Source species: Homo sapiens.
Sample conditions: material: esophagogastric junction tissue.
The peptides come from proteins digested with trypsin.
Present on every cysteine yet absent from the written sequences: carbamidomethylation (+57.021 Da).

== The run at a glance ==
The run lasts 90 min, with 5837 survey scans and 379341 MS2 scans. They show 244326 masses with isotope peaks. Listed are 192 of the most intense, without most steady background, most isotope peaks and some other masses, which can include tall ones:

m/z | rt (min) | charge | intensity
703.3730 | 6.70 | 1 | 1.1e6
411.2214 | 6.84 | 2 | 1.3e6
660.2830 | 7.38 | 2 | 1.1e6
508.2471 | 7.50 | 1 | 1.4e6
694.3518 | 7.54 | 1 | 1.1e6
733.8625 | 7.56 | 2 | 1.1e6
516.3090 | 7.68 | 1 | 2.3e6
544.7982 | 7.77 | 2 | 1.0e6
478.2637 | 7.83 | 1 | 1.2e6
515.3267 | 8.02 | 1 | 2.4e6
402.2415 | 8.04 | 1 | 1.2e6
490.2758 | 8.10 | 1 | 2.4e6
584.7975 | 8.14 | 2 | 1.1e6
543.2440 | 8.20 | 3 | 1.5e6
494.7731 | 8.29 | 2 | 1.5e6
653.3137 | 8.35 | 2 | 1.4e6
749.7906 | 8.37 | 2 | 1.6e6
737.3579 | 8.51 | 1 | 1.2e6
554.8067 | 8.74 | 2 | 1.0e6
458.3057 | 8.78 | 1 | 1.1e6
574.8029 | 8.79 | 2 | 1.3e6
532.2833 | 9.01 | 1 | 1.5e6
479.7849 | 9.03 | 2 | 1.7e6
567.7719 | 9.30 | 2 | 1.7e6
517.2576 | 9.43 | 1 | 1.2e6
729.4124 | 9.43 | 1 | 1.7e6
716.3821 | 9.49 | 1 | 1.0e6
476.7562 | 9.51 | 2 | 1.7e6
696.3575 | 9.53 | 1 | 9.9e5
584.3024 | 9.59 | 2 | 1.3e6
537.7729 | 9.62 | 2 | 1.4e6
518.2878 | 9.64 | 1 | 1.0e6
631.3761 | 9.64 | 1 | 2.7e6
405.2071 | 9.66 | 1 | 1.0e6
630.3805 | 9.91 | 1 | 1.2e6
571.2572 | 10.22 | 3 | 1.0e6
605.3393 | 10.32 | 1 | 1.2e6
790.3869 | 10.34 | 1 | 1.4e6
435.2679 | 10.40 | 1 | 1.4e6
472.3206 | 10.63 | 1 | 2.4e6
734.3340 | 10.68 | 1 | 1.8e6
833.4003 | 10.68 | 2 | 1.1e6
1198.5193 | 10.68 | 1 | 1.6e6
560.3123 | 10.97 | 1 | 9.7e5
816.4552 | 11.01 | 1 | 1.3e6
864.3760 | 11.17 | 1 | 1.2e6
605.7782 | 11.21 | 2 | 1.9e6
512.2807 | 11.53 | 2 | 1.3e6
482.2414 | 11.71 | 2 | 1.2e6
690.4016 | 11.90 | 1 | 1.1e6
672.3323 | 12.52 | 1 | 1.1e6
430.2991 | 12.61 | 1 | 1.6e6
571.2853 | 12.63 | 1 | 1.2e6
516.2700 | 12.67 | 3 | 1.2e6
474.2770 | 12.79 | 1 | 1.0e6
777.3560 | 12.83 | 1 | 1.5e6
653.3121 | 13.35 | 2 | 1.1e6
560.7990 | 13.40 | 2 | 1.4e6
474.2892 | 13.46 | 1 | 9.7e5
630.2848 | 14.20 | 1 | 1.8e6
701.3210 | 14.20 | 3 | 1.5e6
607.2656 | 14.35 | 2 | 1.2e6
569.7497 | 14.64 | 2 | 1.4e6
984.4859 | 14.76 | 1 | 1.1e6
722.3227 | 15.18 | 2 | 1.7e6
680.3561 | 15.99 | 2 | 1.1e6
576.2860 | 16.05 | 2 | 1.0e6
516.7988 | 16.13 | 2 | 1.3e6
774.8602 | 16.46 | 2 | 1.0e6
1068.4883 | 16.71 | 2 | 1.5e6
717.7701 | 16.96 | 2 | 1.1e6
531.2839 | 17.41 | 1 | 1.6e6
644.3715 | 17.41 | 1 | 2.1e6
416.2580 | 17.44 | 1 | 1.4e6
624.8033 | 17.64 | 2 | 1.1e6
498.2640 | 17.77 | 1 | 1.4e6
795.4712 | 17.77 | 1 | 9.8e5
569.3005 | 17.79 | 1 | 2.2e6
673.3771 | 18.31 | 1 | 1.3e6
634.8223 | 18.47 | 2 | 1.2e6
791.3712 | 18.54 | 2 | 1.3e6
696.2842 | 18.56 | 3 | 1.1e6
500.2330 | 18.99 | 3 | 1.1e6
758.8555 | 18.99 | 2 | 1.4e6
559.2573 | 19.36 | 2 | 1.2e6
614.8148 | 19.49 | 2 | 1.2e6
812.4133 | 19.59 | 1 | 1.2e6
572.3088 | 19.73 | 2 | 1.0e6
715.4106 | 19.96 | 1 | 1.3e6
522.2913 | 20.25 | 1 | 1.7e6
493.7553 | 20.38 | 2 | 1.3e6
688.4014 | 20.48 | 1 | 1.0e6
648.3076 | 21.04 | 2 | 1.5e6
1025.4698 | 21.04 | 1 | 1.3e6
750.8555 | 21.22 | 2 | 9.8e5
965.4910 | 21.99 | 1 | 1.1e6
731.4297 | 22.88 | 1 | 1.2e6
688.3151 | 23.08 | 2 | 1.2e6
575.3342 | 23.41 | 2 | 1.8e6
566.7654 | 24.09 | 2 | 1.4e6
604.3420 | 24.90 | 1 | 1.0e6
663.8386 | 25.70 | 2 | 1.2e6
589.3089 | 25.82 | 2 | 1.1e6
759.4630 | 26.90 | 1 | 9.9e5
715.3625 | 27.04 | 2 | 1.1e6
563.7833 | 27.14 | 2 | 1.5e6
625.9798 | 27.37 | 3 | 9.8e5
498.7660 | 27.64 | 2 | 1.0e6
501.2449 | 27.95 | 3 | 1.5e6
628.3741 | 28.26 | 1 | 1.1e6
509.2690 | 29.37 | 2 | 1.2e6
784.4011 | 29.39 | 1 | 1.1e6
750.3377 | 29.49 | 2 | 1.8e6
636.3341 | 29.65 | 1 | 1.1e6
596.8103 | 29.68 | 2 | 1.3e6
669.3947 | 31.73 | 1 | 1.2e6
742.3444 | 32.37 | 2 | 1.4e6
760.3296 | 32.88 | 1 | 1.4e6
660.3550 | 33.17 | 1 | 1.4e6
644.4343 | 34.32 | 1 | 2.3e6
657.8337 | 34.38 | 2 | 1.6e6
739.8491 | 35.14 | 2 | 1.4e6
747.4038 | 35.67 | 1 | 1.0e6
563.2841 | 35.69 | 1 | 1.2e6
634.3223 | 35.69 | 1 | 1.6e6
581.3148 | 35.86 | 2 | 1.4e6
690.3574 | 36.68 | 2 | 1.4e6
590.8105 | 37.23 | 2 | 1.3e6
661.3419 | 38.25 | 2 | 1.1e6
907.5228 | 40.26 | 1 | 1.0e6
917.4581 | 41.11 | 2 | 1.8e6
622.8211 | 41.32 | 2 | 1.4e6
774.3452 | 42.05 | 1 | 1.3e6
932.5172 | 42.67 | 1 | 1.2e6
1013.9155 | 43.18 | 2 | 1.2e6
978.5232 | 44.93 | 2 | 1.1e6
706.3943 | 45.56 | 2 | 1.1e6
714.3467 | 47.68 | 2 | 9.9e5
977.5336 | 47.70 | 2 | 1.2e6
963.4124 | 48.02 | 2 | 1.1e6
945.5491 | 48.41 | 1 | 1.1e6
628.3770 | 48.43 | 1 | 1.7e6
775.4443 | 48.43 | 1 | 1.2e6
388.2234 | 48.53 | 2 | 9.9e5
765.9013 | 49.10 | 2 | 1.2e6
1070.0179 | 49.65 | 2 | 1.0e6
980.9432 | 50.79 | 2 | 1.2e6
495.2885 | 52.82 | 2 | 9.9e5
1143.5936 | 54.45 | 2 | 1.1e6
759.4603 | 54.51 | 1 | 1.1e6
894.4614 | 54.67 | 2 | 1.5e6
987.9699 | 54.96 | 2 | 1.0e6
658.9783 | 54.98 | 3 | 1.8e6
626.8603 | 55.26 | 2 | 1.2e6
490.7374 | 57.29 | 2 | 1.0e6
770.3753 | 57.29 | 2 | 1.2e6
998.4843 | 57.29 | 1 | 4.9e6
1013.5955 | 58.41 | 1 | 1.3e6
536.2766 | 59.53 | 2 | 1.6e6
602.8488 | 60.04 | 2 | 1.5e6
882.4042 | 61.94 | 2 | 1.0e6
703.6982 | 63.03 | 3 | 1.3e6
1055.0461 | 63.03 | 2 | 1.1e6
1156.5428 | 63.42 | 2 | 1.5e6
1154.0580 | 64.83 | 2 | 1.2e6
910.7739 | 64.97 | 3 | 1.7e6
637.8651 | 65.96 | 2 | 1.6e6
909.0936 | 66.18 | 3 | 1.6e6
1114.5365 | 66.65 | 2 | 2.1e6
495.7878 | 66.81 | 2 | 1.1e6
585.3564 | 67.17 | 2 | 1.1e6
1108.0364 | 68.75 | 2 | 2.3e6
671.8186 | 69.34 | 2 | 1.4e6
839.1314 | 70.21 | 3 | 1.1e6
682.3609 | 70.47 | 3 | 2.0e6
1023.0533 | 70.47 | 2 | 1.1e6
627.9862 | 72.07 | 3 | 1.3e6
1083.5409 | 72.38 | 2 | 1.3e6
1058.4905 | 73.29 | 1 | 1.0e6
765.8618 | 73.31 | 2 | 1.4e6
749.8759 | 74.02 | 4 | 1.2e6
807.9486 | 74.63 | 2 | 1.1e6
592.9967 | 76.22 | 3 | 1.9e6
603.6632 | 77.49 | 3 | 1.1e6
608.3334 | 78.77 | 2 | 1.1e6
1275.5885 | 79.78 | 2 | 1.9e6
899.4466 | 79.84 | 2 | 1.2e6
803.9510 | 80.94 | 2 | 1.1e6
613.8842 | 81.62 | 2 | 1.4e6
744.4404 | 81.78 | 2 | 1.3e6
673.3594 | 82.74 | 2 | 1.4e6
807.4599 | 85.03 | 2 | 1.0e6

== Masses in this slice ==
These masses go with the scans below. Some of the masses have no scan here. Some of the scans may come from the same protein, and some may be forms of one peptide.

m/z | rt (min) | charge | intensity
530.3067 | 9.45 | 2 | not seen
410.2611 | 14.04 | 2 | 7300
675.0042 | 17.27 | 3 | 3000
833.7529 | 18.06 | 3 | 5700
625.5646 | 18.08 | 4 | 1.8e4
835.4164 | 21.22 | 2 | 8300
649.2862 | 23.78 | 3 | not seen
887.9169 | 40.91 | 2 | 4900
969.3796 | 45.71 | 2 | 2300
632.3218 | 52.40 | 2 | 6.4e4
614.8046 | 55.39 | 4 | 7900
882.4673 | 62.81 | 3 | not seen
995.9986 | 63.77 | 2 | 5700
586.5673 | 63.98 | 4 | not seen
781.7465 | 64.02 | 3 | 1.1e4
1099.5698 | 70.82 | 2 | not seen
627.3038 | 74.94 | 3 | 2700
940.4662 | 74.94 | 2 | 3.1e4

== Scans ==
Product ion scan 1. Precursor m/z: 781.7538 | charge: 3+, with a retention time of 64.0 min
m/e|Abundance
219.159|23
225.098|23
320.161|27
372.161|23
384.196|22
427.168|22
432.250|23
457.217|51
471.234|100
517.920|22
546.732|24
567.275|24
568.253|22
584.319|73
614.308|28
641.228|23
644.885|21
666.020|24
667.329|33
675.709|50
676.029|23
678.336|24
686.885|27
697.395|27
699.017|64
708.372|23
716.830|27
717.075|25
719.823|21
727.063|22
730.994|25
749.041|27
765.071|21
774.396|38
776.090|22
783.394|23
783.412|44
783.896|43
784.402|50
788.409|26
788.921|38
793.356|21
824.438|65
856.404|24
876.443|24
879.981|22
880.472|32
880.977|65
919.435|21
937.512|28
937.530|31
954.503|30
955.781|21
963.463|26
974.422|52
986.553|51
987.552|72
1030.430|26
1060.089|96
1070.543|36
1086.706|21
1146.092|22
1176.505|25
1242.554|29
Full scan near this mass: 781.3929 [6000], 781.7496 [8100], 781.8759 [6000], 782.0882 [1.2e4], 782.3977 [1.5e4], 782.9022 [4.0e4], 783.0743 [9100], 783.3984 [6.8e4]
Shortlist:
1. SHFVLIAGEPLREPVIQHGPF (0.90)
Marked peaks: 320.161 (y_3) | 457.217 (y_4) | 788.409 (y_14(2+)) | 880.472 (y_16(2+)) | 986.553 (y_18(2+)) | 1060.089 (y_19(2+)) | 225.098 (b_2) | 372.161 (b_3) | 471.234 (b_4) | 584.319 (b_5) | 697.395 (b_6) | 954.503 (b_9) | 568.253 (y_5-NH3) | 686.885 (y_12-NH3(2+)) | 776.090 (precursor-NH3(3+)) | 880.977 (y_16(2+) iso1)

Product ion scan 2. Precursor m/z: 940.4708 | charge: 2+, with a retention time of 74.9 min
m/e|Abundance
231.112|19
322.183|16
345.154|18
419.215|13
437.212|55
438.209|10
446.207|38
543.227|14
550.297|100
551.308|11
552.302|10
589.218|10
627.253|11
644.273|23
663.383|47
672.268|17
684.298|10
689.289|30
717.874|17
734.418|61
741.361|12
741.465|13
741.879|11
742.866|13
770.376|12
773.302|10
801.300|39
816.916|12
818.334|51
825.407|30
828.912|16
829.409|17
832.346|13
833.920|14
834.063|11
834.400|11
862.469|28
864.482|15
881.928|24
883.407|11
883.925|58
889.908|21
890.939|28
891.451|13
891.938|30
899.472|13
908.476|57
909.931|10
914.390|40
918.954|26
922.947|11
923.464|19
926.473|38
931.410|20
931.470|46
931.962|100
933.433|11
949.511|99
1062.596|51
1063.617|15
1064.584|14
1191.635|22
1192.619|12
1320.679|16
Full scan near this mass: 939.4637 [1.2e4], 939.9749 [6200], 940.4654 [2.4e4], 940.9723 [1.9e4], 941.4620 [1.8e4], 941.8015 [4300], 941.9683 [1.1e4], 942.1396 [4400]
Shortlist:
1. VMNTNEEISQAILDFR (0.99)
Marked peaks: 322.183 (y_2) | 437.212 (y_3) | 550.297 (y_4) | 663.383 (y_5) | 734.418 (y_6) | 862.469 (y_7) | 949.511 (y_8) | 1062.596 (y_9) | 1191.635 (y_10) | 1320.679 (y_11) | 717.874 (y_12(2+)) | 825.407 (y_14(2+)) | 890.939 (y_15(2+)) | 231.112 (b_2) | 345.154 (b_3) | 446.207 (b_4) | 689.289 (b_6) | 818.334 (b_7) | 931.410 (b_8) | 881.928 (y_15-H2O(2+)) | 543.227 (b_5-NH3) | 672.268 (b_6-NH3) | 801.300 (b_7-NH3) | 914.390 (b_8-NH3) | 931.470 (precursor-H2O(2+)) | 931.962 (precursor-NH3(2+))

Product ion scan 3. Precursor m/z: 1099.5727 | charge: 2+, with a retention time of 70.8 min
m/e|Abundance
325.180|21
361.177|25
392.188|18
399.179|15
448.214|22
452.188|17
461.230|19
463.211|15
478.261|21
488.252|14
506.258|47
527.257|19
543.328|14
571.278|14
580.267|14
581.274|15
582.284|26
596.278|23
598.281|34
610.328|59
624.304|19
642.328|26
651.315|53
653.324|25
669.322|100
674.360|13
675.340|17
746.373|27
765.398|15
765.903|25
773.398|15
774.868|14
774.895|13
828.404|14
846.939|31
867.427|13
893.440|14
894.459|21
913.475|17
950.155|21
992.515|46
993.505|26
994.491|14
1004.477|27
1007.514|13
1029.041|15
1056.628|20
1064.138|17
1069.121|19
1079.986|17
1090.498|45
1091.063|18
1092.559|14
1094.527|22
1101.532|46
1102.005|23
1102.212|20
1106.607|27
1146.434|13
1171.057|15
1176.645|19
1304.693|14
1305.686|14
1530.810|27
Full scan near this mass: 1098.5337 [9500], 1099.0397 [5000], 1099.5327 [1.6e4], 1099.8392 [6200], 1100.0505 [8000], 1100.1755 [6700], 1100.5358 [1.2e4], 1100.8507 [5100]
Shortlist:
1. AASLYYPQQAIVFAQVSGER (0.99)
Marked peaks: 361.177 (y_3) | 448.214 (y_4) | 675.340 (y_6) | 746.373 (y_7) | 893.440 (y_8) | 992.515 (y_9) | 1176.645 (y_11) | 1304.693 (y_12) | 765.398 (y_14(2+)) | 846.939 (y_15(2+)) | 506.258 (b_5) | 669.322 (b_6) | 1305.686 (b_12) | 488.252 (b_5-H2O) | 651.315 (b_6-H2O) | 1004.477 (b_9-H2O) | 478.261 (a_5) | 1091.063 (precursor-NH3(2+)) | 765.903 (y_14(2+) iso1)

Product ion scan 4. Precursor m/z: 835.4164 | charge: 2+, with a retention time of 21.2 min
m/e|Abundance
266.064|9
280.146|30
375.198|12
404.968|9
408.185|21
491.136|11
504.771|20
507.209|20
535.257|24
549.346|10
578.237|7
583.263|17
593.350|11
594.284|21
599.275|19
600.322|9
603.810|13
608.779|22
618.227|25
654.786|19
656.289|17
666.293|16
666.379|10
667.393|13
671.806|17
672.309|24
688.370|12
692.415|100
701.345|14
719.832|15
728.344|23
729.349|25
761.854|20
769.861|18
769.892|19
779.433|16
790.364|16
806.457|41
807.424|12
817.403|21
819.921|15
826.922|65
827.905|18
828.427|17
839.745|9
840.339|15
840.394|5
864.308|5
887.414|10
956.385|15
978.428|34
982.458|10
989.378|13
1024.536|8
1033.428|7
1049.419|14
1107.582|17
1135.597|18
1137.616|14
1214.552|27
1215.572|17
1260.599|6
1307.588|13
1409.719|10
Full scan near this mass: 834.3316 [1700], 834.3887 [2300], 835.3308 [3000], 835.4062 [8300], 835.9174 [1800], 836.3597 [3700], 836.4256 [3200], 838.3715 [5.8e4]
Shortlist:
1. LTLQHVNSNQCLDK (0.99)
Marked peaks: 535.257 (y_4) | 978.428 (y_8) | 1214.552 (y_10) | 671.806 (y_11(2+)) | 728.344 (y_12(2+)) | 593.350 (b_5) | 692.415 (b_6) | 806.457 (b_7) | 1135.597 (b_10) | 599.275 (y_10-NH3(2+)) | 719.832 (y_12-NH3(2+)) | 769.861 (y_13-H2O(2+)) | 826.922 (precursor-NH3(2+)) | 672.309 (y_11(2+) iso1)

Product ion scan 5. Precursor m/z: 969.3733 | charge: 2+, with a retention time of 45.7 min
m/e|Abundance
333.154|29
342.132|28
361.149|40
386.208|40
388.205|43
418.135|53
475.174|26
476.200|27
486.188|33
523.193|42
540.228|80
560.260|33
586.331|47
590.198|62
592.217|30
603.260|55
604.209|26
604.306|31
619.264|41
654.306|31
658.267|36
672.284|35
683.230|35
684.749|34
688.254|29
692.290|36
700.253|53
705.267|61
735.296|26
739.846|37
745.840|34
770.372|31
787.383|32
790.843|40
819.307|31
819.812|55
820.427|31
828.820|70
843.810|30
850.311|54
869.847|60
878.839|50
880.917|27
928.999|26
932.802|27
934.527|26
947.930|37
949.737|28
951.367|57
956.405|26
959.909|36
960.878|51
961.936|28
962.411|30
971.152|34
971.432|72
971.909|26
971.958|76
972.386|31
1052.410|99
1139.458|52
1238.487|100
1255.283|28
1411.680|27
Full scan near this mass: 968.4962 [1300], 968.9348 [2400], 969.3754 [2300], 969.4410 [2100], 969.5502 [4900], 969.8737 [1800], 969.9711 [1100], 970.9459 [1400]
Shortlist:
1. HYCEPYTTWCQETY (0.99)
Marked peaks: 540.228 (y_4) | 700.253 (y_5) | 590.198 (b_4) | 850.311 (b_6) | 951.367 (b_7) | 1052.410 (b_8) | 1238.487 (b_9) | 878.839 (b_13(2+)) | 523.193 (y_4-NH3) | 683.230 (y_5-NH3) | 819.307 (b_12-H2O(2+)) | 819.812 (b_12-NH3(2+)) | 869.847 (b_13-H2O(2+)) | 960.878 (precursor-NH3(2+)) | 418.135 (internal CQE) | 475.174 (internal WCQ)

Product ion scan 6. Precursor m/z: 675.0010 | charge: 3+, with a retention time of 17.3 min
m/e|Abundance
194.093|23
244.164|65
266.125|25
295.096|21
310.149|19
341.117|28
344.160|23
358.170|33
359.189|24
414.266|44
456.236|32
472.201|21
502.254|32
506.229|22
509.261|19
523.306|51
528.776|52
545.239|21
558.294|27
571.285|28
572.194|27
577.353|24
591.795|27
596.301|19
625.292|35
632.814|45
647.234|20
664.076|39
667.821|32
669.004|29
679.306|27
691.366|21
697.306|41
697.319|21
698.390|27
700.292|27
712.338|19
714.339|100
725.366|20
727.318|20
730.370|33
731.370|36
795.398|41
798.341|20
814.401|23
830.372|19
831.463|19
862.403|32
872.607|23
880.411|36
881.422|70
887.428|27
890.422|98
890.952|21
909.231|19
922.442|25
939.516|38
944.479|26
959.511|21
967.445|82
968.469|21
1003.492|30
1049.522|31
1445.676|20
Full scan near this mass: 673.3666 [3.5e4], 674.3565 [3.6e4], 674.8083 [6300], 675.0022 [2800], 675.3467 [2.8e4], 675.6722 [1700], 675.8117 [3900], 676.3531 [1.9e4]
Shortlist:
1. HTAVLGEGDSVQVENKDPK (0.60)
Marked peaks: 244.164 (y_2) | 359.189 (y_3) | 730.370 (y_6) | 310.149 (b_3) | 880.411 (b_9) | 967.445 (b_10) | 890.422 (b_17(2+)) | 714.339 (y_13-NH3(2+)) | 862.403 (b_9-H2O) | 881.422 (b_17-H2O(2+)) | 669.004 (precursor-H2O(3+)) | 358.170 (internal NKD)

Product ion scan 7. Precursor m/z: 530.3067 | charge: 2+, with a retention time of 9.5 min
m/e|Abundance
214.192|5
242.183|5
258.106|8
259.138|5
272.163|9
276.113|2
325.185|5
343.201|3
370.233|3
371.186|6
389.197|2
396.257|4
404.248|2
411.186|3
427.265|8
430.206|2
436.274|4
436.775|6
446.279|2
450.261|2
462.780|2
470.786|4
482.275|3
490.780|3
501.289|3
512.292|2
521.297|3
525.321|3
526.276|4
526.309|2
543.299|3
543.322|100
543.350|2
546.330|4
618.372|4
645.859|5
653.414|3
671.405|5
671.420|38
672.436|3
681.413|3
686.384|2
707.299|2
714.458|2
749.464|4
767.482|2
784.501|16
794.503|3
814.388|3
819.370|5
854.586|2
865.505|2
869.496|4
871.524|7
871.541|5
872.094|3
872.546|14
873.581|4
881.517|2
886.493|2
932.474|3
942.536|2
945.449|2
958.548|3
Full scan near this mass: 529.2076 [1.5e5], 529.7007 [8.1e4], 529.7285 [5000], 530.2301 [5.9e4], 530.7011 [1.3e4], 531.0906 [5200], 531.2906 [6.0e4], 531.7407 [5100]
Shortlist:
1. TSSLKPAVTR (0.99)
Marked peaks: 446.279 (y_4) | 543.322 (y_5) | 272.163 (y_5(2+)) | 671.420 (y_6) | 784.501 (y_7) | 871.541 (y_8) | 436.274 (y_8(2+)) | 389.197 (b_4) | 343.201 (b_7(2+)) | 259.138 (y_2-NH3) | 525.321 (y_5-H2O) | 526.309 (y_5-NH3) | 653.414 (y_6-H2O) | 767.482 (y_7-NH3) | 427.265 (y_8-H2O(2+)) | 470.786 (y_9-H2O(2+)) | 258.106 (b_3-H2O) | 371.186 (b_4-H2O) | 521.297 (precursor-H2O(2+))

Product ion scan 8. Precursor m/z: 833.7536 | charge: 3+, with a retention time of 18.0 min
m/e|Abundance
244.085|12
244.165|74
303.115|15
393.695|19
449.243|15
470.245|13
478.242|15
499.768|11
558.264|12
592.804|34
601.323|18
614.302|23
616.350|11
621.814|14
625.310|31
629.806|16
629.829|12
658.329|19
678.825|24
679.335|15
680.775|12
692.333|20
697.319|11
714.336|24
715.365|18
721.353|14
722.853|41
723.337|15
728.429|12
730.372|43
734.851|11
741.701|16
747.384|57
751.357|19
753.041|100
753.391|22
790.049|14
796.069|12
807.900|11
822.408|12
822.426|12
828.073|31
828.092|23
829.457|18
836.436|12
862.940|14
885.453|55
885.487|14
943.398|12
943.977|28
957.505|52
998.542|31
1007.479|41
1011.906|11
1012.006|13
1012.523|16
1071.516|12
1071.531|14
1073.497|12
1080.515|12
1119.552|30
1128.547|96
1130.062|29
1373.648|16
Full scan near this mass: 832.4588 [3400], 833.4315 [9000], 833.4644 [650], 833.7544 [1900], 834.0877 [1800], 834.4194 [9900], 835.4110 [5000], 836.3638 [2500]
Shortlist:
1. IEPHHTAVLGEGDSVQVENKDPK (0.99)
Marked peaks: 244.165 (y_2) | 601.323 (y_5) | 730.372 (y_6) | 829.457 (y_7) | 957.505 (y_8) | 629.806 (y_11(2+)) | 658.329 (y_12(2+)) | 722.853 (y_13(2+)) | 751.357 (y_14(2+)) | 807.900 (y_15(2+)) | 1012.006 (y_19(2+)) | 753.041 (y_21(3+)) | 614.302 (b_5) | 715.365 (b_6) | 393.695 (b_7(2+)) | 885.453 (b_8) | 998.542 (b_9) | 499.768 (b_9(2+)) | 592.804 (b_11(2+)) | 678.825 (b_13(2+)) | 1128.547 (b_21(2+)) | 470.245 (y_8-H2O(2+)) | 714.336 (y_13-NH3(2+)) | 1071.531 (y_20-H2O(2+)) | 1119.552 (b_21-H2O(2+)) | 828.073 (precursor-NH3(3+))

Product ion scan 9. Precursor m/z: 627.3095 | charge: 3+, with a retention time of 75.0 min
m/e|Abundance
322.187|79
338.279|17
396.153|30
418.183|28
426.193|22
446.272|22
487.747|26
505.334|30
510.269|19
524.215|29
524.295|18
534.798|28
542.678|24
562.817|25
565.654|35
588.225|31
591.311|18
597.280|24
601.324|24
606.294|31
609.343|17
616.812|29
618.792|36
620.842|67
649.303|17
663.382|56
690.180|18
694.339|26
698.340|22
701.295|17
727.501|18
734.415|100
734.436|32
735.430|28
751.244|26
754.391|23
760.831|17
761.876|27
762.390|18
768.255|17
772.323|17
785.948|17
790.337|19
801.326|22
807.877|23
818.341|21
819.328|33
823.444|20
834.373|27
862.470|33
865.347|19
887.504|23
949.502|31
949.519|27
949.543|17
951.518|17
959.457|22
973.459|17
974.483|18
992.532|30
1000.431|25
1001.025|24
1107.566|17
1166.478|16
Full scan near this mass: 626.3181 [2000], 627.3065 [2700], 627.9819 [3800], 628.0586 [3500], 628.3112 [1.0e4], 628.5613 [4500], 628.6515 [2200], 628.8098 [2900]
The same neutral mass as scan 2, at another charge and at about the same time. Recurring here: scan 2's b_7, y_2, y_5, y_6, y_7 and y_8.
Shortlist:
1. VMNTNEEISQAILDFR (0.90)
Marked peaks: 322.187 (y_2) | 663.382 (y_5) | 734.415 (y_6) | 862.470 (y_7) | 949.502 (y_8) | 818.341 (b_7) | 1000.431 (b_9-H2O) | 790.337 (a_7)

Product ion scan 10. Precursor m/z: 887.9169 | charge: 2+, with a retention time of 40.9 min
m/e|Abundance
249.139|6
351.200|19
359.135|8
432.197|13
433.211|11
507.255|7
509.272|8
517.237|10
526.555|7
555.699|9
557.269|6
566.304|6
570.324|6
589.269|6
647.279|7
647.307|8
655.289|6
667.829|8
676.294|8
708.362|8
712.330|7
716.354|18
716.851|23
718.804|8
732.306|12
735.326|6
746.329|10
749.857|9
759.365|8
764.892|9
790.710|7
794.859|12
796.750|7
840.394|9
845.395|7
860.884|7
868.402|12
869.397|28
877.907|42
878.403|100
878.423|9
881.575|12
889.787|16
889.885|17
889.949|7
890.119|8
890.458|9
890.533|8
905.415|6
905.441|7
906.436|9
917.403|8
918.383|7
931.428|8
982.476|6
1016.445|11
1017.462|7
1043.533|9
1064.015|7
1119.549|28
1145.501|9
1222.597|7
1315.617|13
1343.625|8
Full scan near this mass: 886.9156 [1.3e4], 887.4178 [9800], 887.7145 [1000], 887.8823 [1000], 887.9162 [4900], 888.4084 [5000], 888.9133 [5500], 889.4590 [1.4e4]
Shortlist:
1. VSCLGLEGNLQGDPCR (0.99)
Marked peaks: 432.197 (y_3) | 732.306 (y_6) | 845.395 (y_7) | 1016.445 (y_9) | 1145.501 (y_10) | 1315.617 (y_12) | 794.859 (y_14(2+)) | 517.237 (b_5) | 759.365 (b_7) | 1043.533 (b_10) | 1343.625 (b_13)

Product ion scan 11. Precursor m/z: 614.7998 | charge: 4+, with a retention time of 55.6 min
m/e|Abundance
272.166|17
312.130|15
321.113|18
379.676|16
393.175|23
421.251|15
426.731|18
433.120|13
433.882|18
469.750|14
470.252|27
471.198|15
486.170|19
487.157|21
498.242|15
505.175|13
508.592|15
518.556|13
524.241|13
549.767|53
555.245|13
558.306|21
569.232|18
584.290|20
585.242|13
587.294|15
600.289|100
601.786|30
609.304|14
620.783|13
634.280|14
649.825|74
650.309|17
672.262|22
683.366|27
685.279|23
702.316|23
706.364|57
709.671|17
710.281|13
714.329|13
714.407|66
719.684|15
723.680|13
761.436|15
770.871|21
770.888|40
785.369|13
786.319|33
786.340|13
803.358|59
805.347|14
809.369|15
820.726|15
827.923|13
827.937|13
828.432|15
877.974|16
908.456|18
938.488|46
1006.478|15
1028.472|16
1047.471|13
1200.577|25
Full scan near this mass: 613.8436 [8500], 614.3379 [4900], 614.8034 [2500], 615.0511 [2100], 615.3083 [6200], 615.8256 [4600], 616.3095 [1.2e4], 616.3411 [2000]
Shortlist:
1. IWQCGGTLEIVTCSHVGHVFR (0.99)
Marked peaks: 421.251 (y_3) | 558.306 (y_4) | 714.407 (y_6) | 938.488 (y_8) | 469.750 (y_8(2+)) | 549.767 (y_9(2+)) | 600.289 (y_10(2+)) | 649.825 (y_11(2+)) | 706.364 (y_12(2+)) | 770.888 (y_13(2+)) | 719.684 (y_19(3+)) | 702.316 (b_6) | 803.358 (b_7) | 1006.478 (y_18-NH3(2+)) | 685.279 (b_6-NH3) | 786.319 (b_7-NH3)

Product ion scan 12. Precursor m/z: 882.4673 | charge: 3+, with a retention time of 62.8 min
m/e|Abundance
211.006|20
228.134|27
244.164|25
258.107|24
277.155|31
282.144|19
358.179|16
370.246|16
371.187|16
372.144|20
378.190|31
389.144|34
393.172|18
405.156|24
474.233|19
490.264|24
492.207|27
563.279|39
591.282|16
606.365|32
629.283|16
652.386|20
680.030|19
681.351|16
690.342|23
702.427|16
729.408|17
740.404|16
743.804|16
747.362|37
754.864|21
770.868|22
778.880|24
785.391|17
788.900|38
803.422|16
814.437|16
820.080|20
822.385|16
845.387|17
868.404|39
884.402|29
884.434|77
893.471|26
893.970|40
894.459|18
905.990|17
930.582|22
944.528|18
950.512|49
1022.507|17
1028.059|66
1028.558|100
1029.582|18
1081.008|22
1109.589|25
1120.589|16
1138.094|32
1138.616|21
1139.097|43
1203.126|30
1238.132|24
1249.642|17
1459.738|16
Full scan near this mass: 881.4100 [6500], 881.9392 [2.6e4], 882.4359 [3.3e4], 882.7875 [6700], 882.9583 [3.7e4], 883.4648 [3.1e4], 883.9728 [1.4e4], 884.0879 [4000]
Shortlist:
1. AVAEGYGVIVLNPNENYIEVEKPK (0.90)
Marked peaks: 244.164 (y_2) | 729.408 (y_6) | 1459.738 (y_12) | 893.471 (y_15(2+)) | 1028.059 (y_18(2+)) | 1109.589 (y_19(2+)) | 1138.094 (y_20(2+)) | 1238.132 (y_22(2+)) | 371.187 (b_4) | 591.282 (b_6) | 747.362 (b_8) | 778.880 (y_13-NH3(2+)) | 563.279 (a_6) | 893.970 (y_15(2+) iso1) | 1028.558 (y_18(2+) iso1)

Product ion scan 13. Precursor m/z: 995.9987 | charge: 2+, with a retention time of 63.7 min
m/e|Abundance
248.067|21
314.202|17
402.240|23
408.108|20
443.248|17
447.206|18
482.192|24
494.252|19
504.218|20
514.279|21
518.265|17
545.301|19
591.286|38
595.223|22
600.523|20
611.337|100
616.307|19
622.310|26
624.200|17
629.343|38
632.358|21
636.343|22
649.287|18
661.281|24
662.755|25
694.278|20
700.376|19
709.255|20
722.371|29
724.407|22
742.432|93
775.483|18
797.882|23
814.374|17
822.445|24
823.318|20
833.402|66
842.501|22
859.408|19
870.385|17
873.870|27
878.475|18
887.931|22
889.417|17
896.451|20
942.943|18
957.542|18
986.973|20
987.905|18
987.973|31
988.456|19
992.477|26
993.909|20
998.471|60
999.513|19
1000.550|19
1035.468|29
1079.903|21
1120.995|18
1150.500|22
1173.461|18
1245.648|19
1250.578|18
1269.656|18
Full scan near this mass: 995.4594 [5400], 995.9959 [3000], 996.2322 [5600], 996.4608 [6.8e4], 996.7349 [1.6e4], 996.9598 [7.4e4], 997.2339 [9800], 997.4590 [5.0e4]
Shortlist:
1. TVLESVLVDDSELGGAGSSR (0.90)
Marked peaks: 591.286 (y_7) | 833.402 (y_9) | 1035.468 (y_11) | 1150.500 (y_12) | 314.202 (b_3) | 443.248 (b_4) | 629.343 (b_6) | 742.432 (b_7) | 722.371 (y_15-H2O(2+)) | 611.337 (b_6-H2O)

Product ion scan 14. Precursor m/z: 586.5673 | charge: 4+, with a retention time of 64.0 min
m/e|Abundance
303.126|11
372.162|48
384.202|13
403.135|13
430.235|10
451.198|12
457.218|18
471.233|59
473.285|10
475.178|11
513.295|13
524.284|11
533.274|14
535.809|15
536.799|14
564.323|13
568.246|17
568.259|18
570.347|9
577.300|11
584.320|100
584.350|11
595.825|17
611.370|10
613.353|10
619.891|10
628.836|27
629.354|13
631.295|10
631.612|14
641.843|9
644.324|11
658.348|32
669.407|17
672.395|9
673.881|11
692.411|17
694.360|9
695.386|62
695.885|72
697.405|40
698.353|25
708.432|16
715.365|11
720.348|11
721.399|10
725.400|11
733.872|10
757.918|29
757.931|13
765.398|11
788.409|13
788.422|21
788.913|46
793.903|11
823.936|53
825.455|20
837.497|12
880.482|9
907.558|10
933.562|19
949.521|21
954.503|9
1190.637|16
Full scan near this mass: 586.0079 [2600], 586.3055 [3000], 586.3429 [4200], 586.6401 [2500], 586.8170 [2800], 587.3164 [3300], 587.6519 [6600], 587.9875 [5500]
The same neutral mass as scan 1, at another charge and at about the same time. Shared peaks include scan 1's b_3, b_4, b_5, b_6, b_9, y_4, y_14(2+) and y_16(2+).
Shortlist:
1. SHFVLIAGEPLREPVIQHGPF (0.99)
Marked peaks: 457.218 (y_4) | 698.353 (y_6) | 695.386 (y_12(2+)) | 788.422 (y_14(2+)) | 823.936 (y_15(2+)) | 880.482 (y_16(2+)) | 372.162 (b_3) | 471.233 (b_4) | 584.320 (b_5) | 697.405 (b_6) | 825.455 (b_8) | 954.503 (b_9) | 725.400 (b_13(2+)) | 568.246 (y_5-NH3) | 765.398 (b_14-NH3(2+)) | 669.407 (a_6) | 384.202 (internal HFV) | 692.411 (internal PLREPV) | 695.885 (y_12(2+) iso1)

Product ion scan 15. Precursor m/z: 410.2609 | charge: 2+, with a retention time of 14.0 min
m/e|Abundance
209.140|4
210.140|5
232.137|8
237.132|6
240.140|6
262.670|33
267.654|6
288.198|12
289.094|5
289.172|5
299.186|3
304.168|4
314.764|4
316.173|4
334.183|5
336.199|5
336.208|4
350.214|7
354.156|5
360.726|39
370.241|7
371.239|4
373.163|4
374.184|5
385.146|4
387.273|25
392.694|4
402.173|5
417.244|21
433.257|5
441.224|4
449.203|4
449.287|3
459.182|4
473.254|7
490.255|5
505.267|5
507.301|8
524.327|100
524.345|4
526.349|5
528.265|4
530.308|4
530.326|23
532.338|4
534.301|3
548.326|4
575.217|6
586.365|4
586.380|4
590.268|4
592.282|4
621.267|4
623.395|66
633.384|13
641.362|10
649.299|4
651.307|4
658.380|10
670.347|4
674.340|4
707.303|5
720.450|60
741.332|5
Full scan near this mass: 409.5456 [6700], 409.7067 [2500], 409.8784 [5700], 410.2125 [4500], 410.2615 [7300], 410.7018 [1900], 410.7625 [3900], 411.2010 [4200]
Shortlist:
1. VPVHVIR (0.99)
Marked peaks: 288.198 (y_2) | 387.273 (y_3) | 524.327 (y_4) | 262.670 (y_4(2+)) | 623.395 (y_5) | 720.450 (y_6) | 360.726 (y_6(2+)) | 433.257 (b_4) | 370.241 (y_3-NH3) | 507.301 (y_4-NH3) | 209.140 (internal VH-CO) | 237.132 (internal VH) | 336.199 (internal VHV) | 449.287 (internal VHVI)

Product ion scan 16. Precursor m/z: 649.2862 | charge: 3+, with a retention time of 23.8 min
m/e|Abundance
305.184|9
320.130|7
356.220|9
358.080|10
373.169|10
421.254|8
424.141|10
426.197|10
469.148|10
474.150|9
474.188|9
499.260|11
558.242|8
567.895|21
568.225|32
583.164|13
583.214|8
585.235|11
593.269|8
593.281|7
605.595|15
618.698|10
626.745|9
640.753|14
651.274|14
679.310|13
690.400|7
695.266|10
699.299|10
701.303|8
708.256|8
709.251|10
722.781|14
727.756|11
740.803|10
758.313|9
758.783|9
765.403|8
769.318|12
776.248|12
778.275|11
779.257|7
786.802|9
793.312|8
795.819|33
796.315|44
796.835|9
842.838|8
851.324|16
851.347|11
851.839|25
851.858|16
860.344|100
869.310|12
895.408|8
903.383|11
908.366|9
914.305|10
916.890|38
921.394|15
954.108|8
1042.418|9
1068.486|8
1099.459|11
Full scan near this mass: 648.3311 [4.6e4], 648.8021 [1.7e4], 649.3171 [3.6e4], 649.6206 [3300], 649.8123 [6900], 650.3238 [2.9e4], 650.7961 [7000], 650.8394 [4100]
Shortlist:
1. LLEGGSMAHEDFCGHTGK (0.90)
Marked peaks: 305.184 (y_3) | 499.260 (y_5) | 921.394 (y_8) | 795.819 (y_15(2+)) | 860.344 (y_16(2+)) | 916.890 (y_17(2+)) | 356.220 (b_3) | 903.383 (y_8-H2O) | 585.235 (y_10-H2O(2+)) | 758.313 (y_14-H2O(2+)) | 851.347 (y_16-H2O(2+)) | 851.839 (y_16-NH3(2+)) | 908.366 (y_17-NH3(2+)) | 796.315 (y_15(2+) iso1)

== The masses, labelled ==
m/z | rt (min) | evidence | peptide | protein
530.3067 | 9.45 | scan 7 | TSSLKPAVTR | ARB2A
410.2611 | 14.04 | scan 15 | VPVHVIR | GALNT1
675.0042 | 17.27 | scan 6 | HTAVLGEGDSVQVENKDPK (uncertain) | PIR, if the peptide is right
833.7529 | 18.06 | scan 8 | IEPHHTAVLGEGDSVQVENKDPK | PIR
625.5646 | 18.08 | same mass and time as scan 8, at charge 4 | IEPHHTAVLGEGDSVQVENKDPK | PIR
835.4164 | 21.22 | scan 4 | LTLQHVNSNQCLDK | GALNT1
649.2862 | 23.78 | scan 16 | LLEGGSMAHEDFCGHTGK | PIR
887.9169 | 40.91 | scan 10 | VSCLGLEGNLQGDPCR | ARHGEF25
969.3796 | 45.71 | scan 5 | HYCEPYTTWCQETY | APOO
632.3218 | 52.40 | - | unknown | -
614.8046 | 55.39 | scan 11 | IWQCGGTLEIVTCSHVGHVFR | GALNT1
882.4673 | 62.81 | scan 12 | AVAEGYGVIVLNPNENYIEVEKPK | ARB2A
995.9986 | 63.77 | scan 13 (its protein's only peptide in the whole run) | TVLESVLVDDSELGGAGSSR | PTGDR2 (rests on one peptide)
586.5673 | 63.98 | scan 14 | SHFVLIAGEPLREPVIQHGPF | PIR
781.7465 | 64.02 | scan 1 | SHFVLIAGEPLREPVIQHGPF | PIR
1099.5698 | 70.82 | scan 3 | AASLYYPQQAIVFAQVSGER | APOO
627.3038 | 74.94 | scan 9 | VMNTNEEISQAILDFR | PIR
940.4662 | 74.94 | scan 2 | VMNTNEEISQAILDFR | PIR

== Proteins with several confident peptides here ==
- Scans 1, 2, 8, 9, 14 and 16: 4 peptides of Pirin (PIR, O00625). These scans cover residues 67-84, 212-234 and 236-272 of its 290 residues. Scan 6 may belong here too.
- Scans 3 and 5: 2 peptides of MICOS complex subunit MIC26 (APOO, Q9BUR5). These scans cover residues 69-82 and 146-165 of its 198 residues.
- Scans 4, 11 and 15: 3 peptides of Polypeptide N-acetylgalactosaminyltransferase 1 (GALNT1, Q10472). These scans cover residues 176-182, 327-347 and 513-526 of its 559 residues.
- Scans 7 and 12: 2 peptides of Cotranscriptional regulator ARB2A (ARB2A, Q8WUF8). These scans cover residues 187-210 and 397-406 of its 416 residues.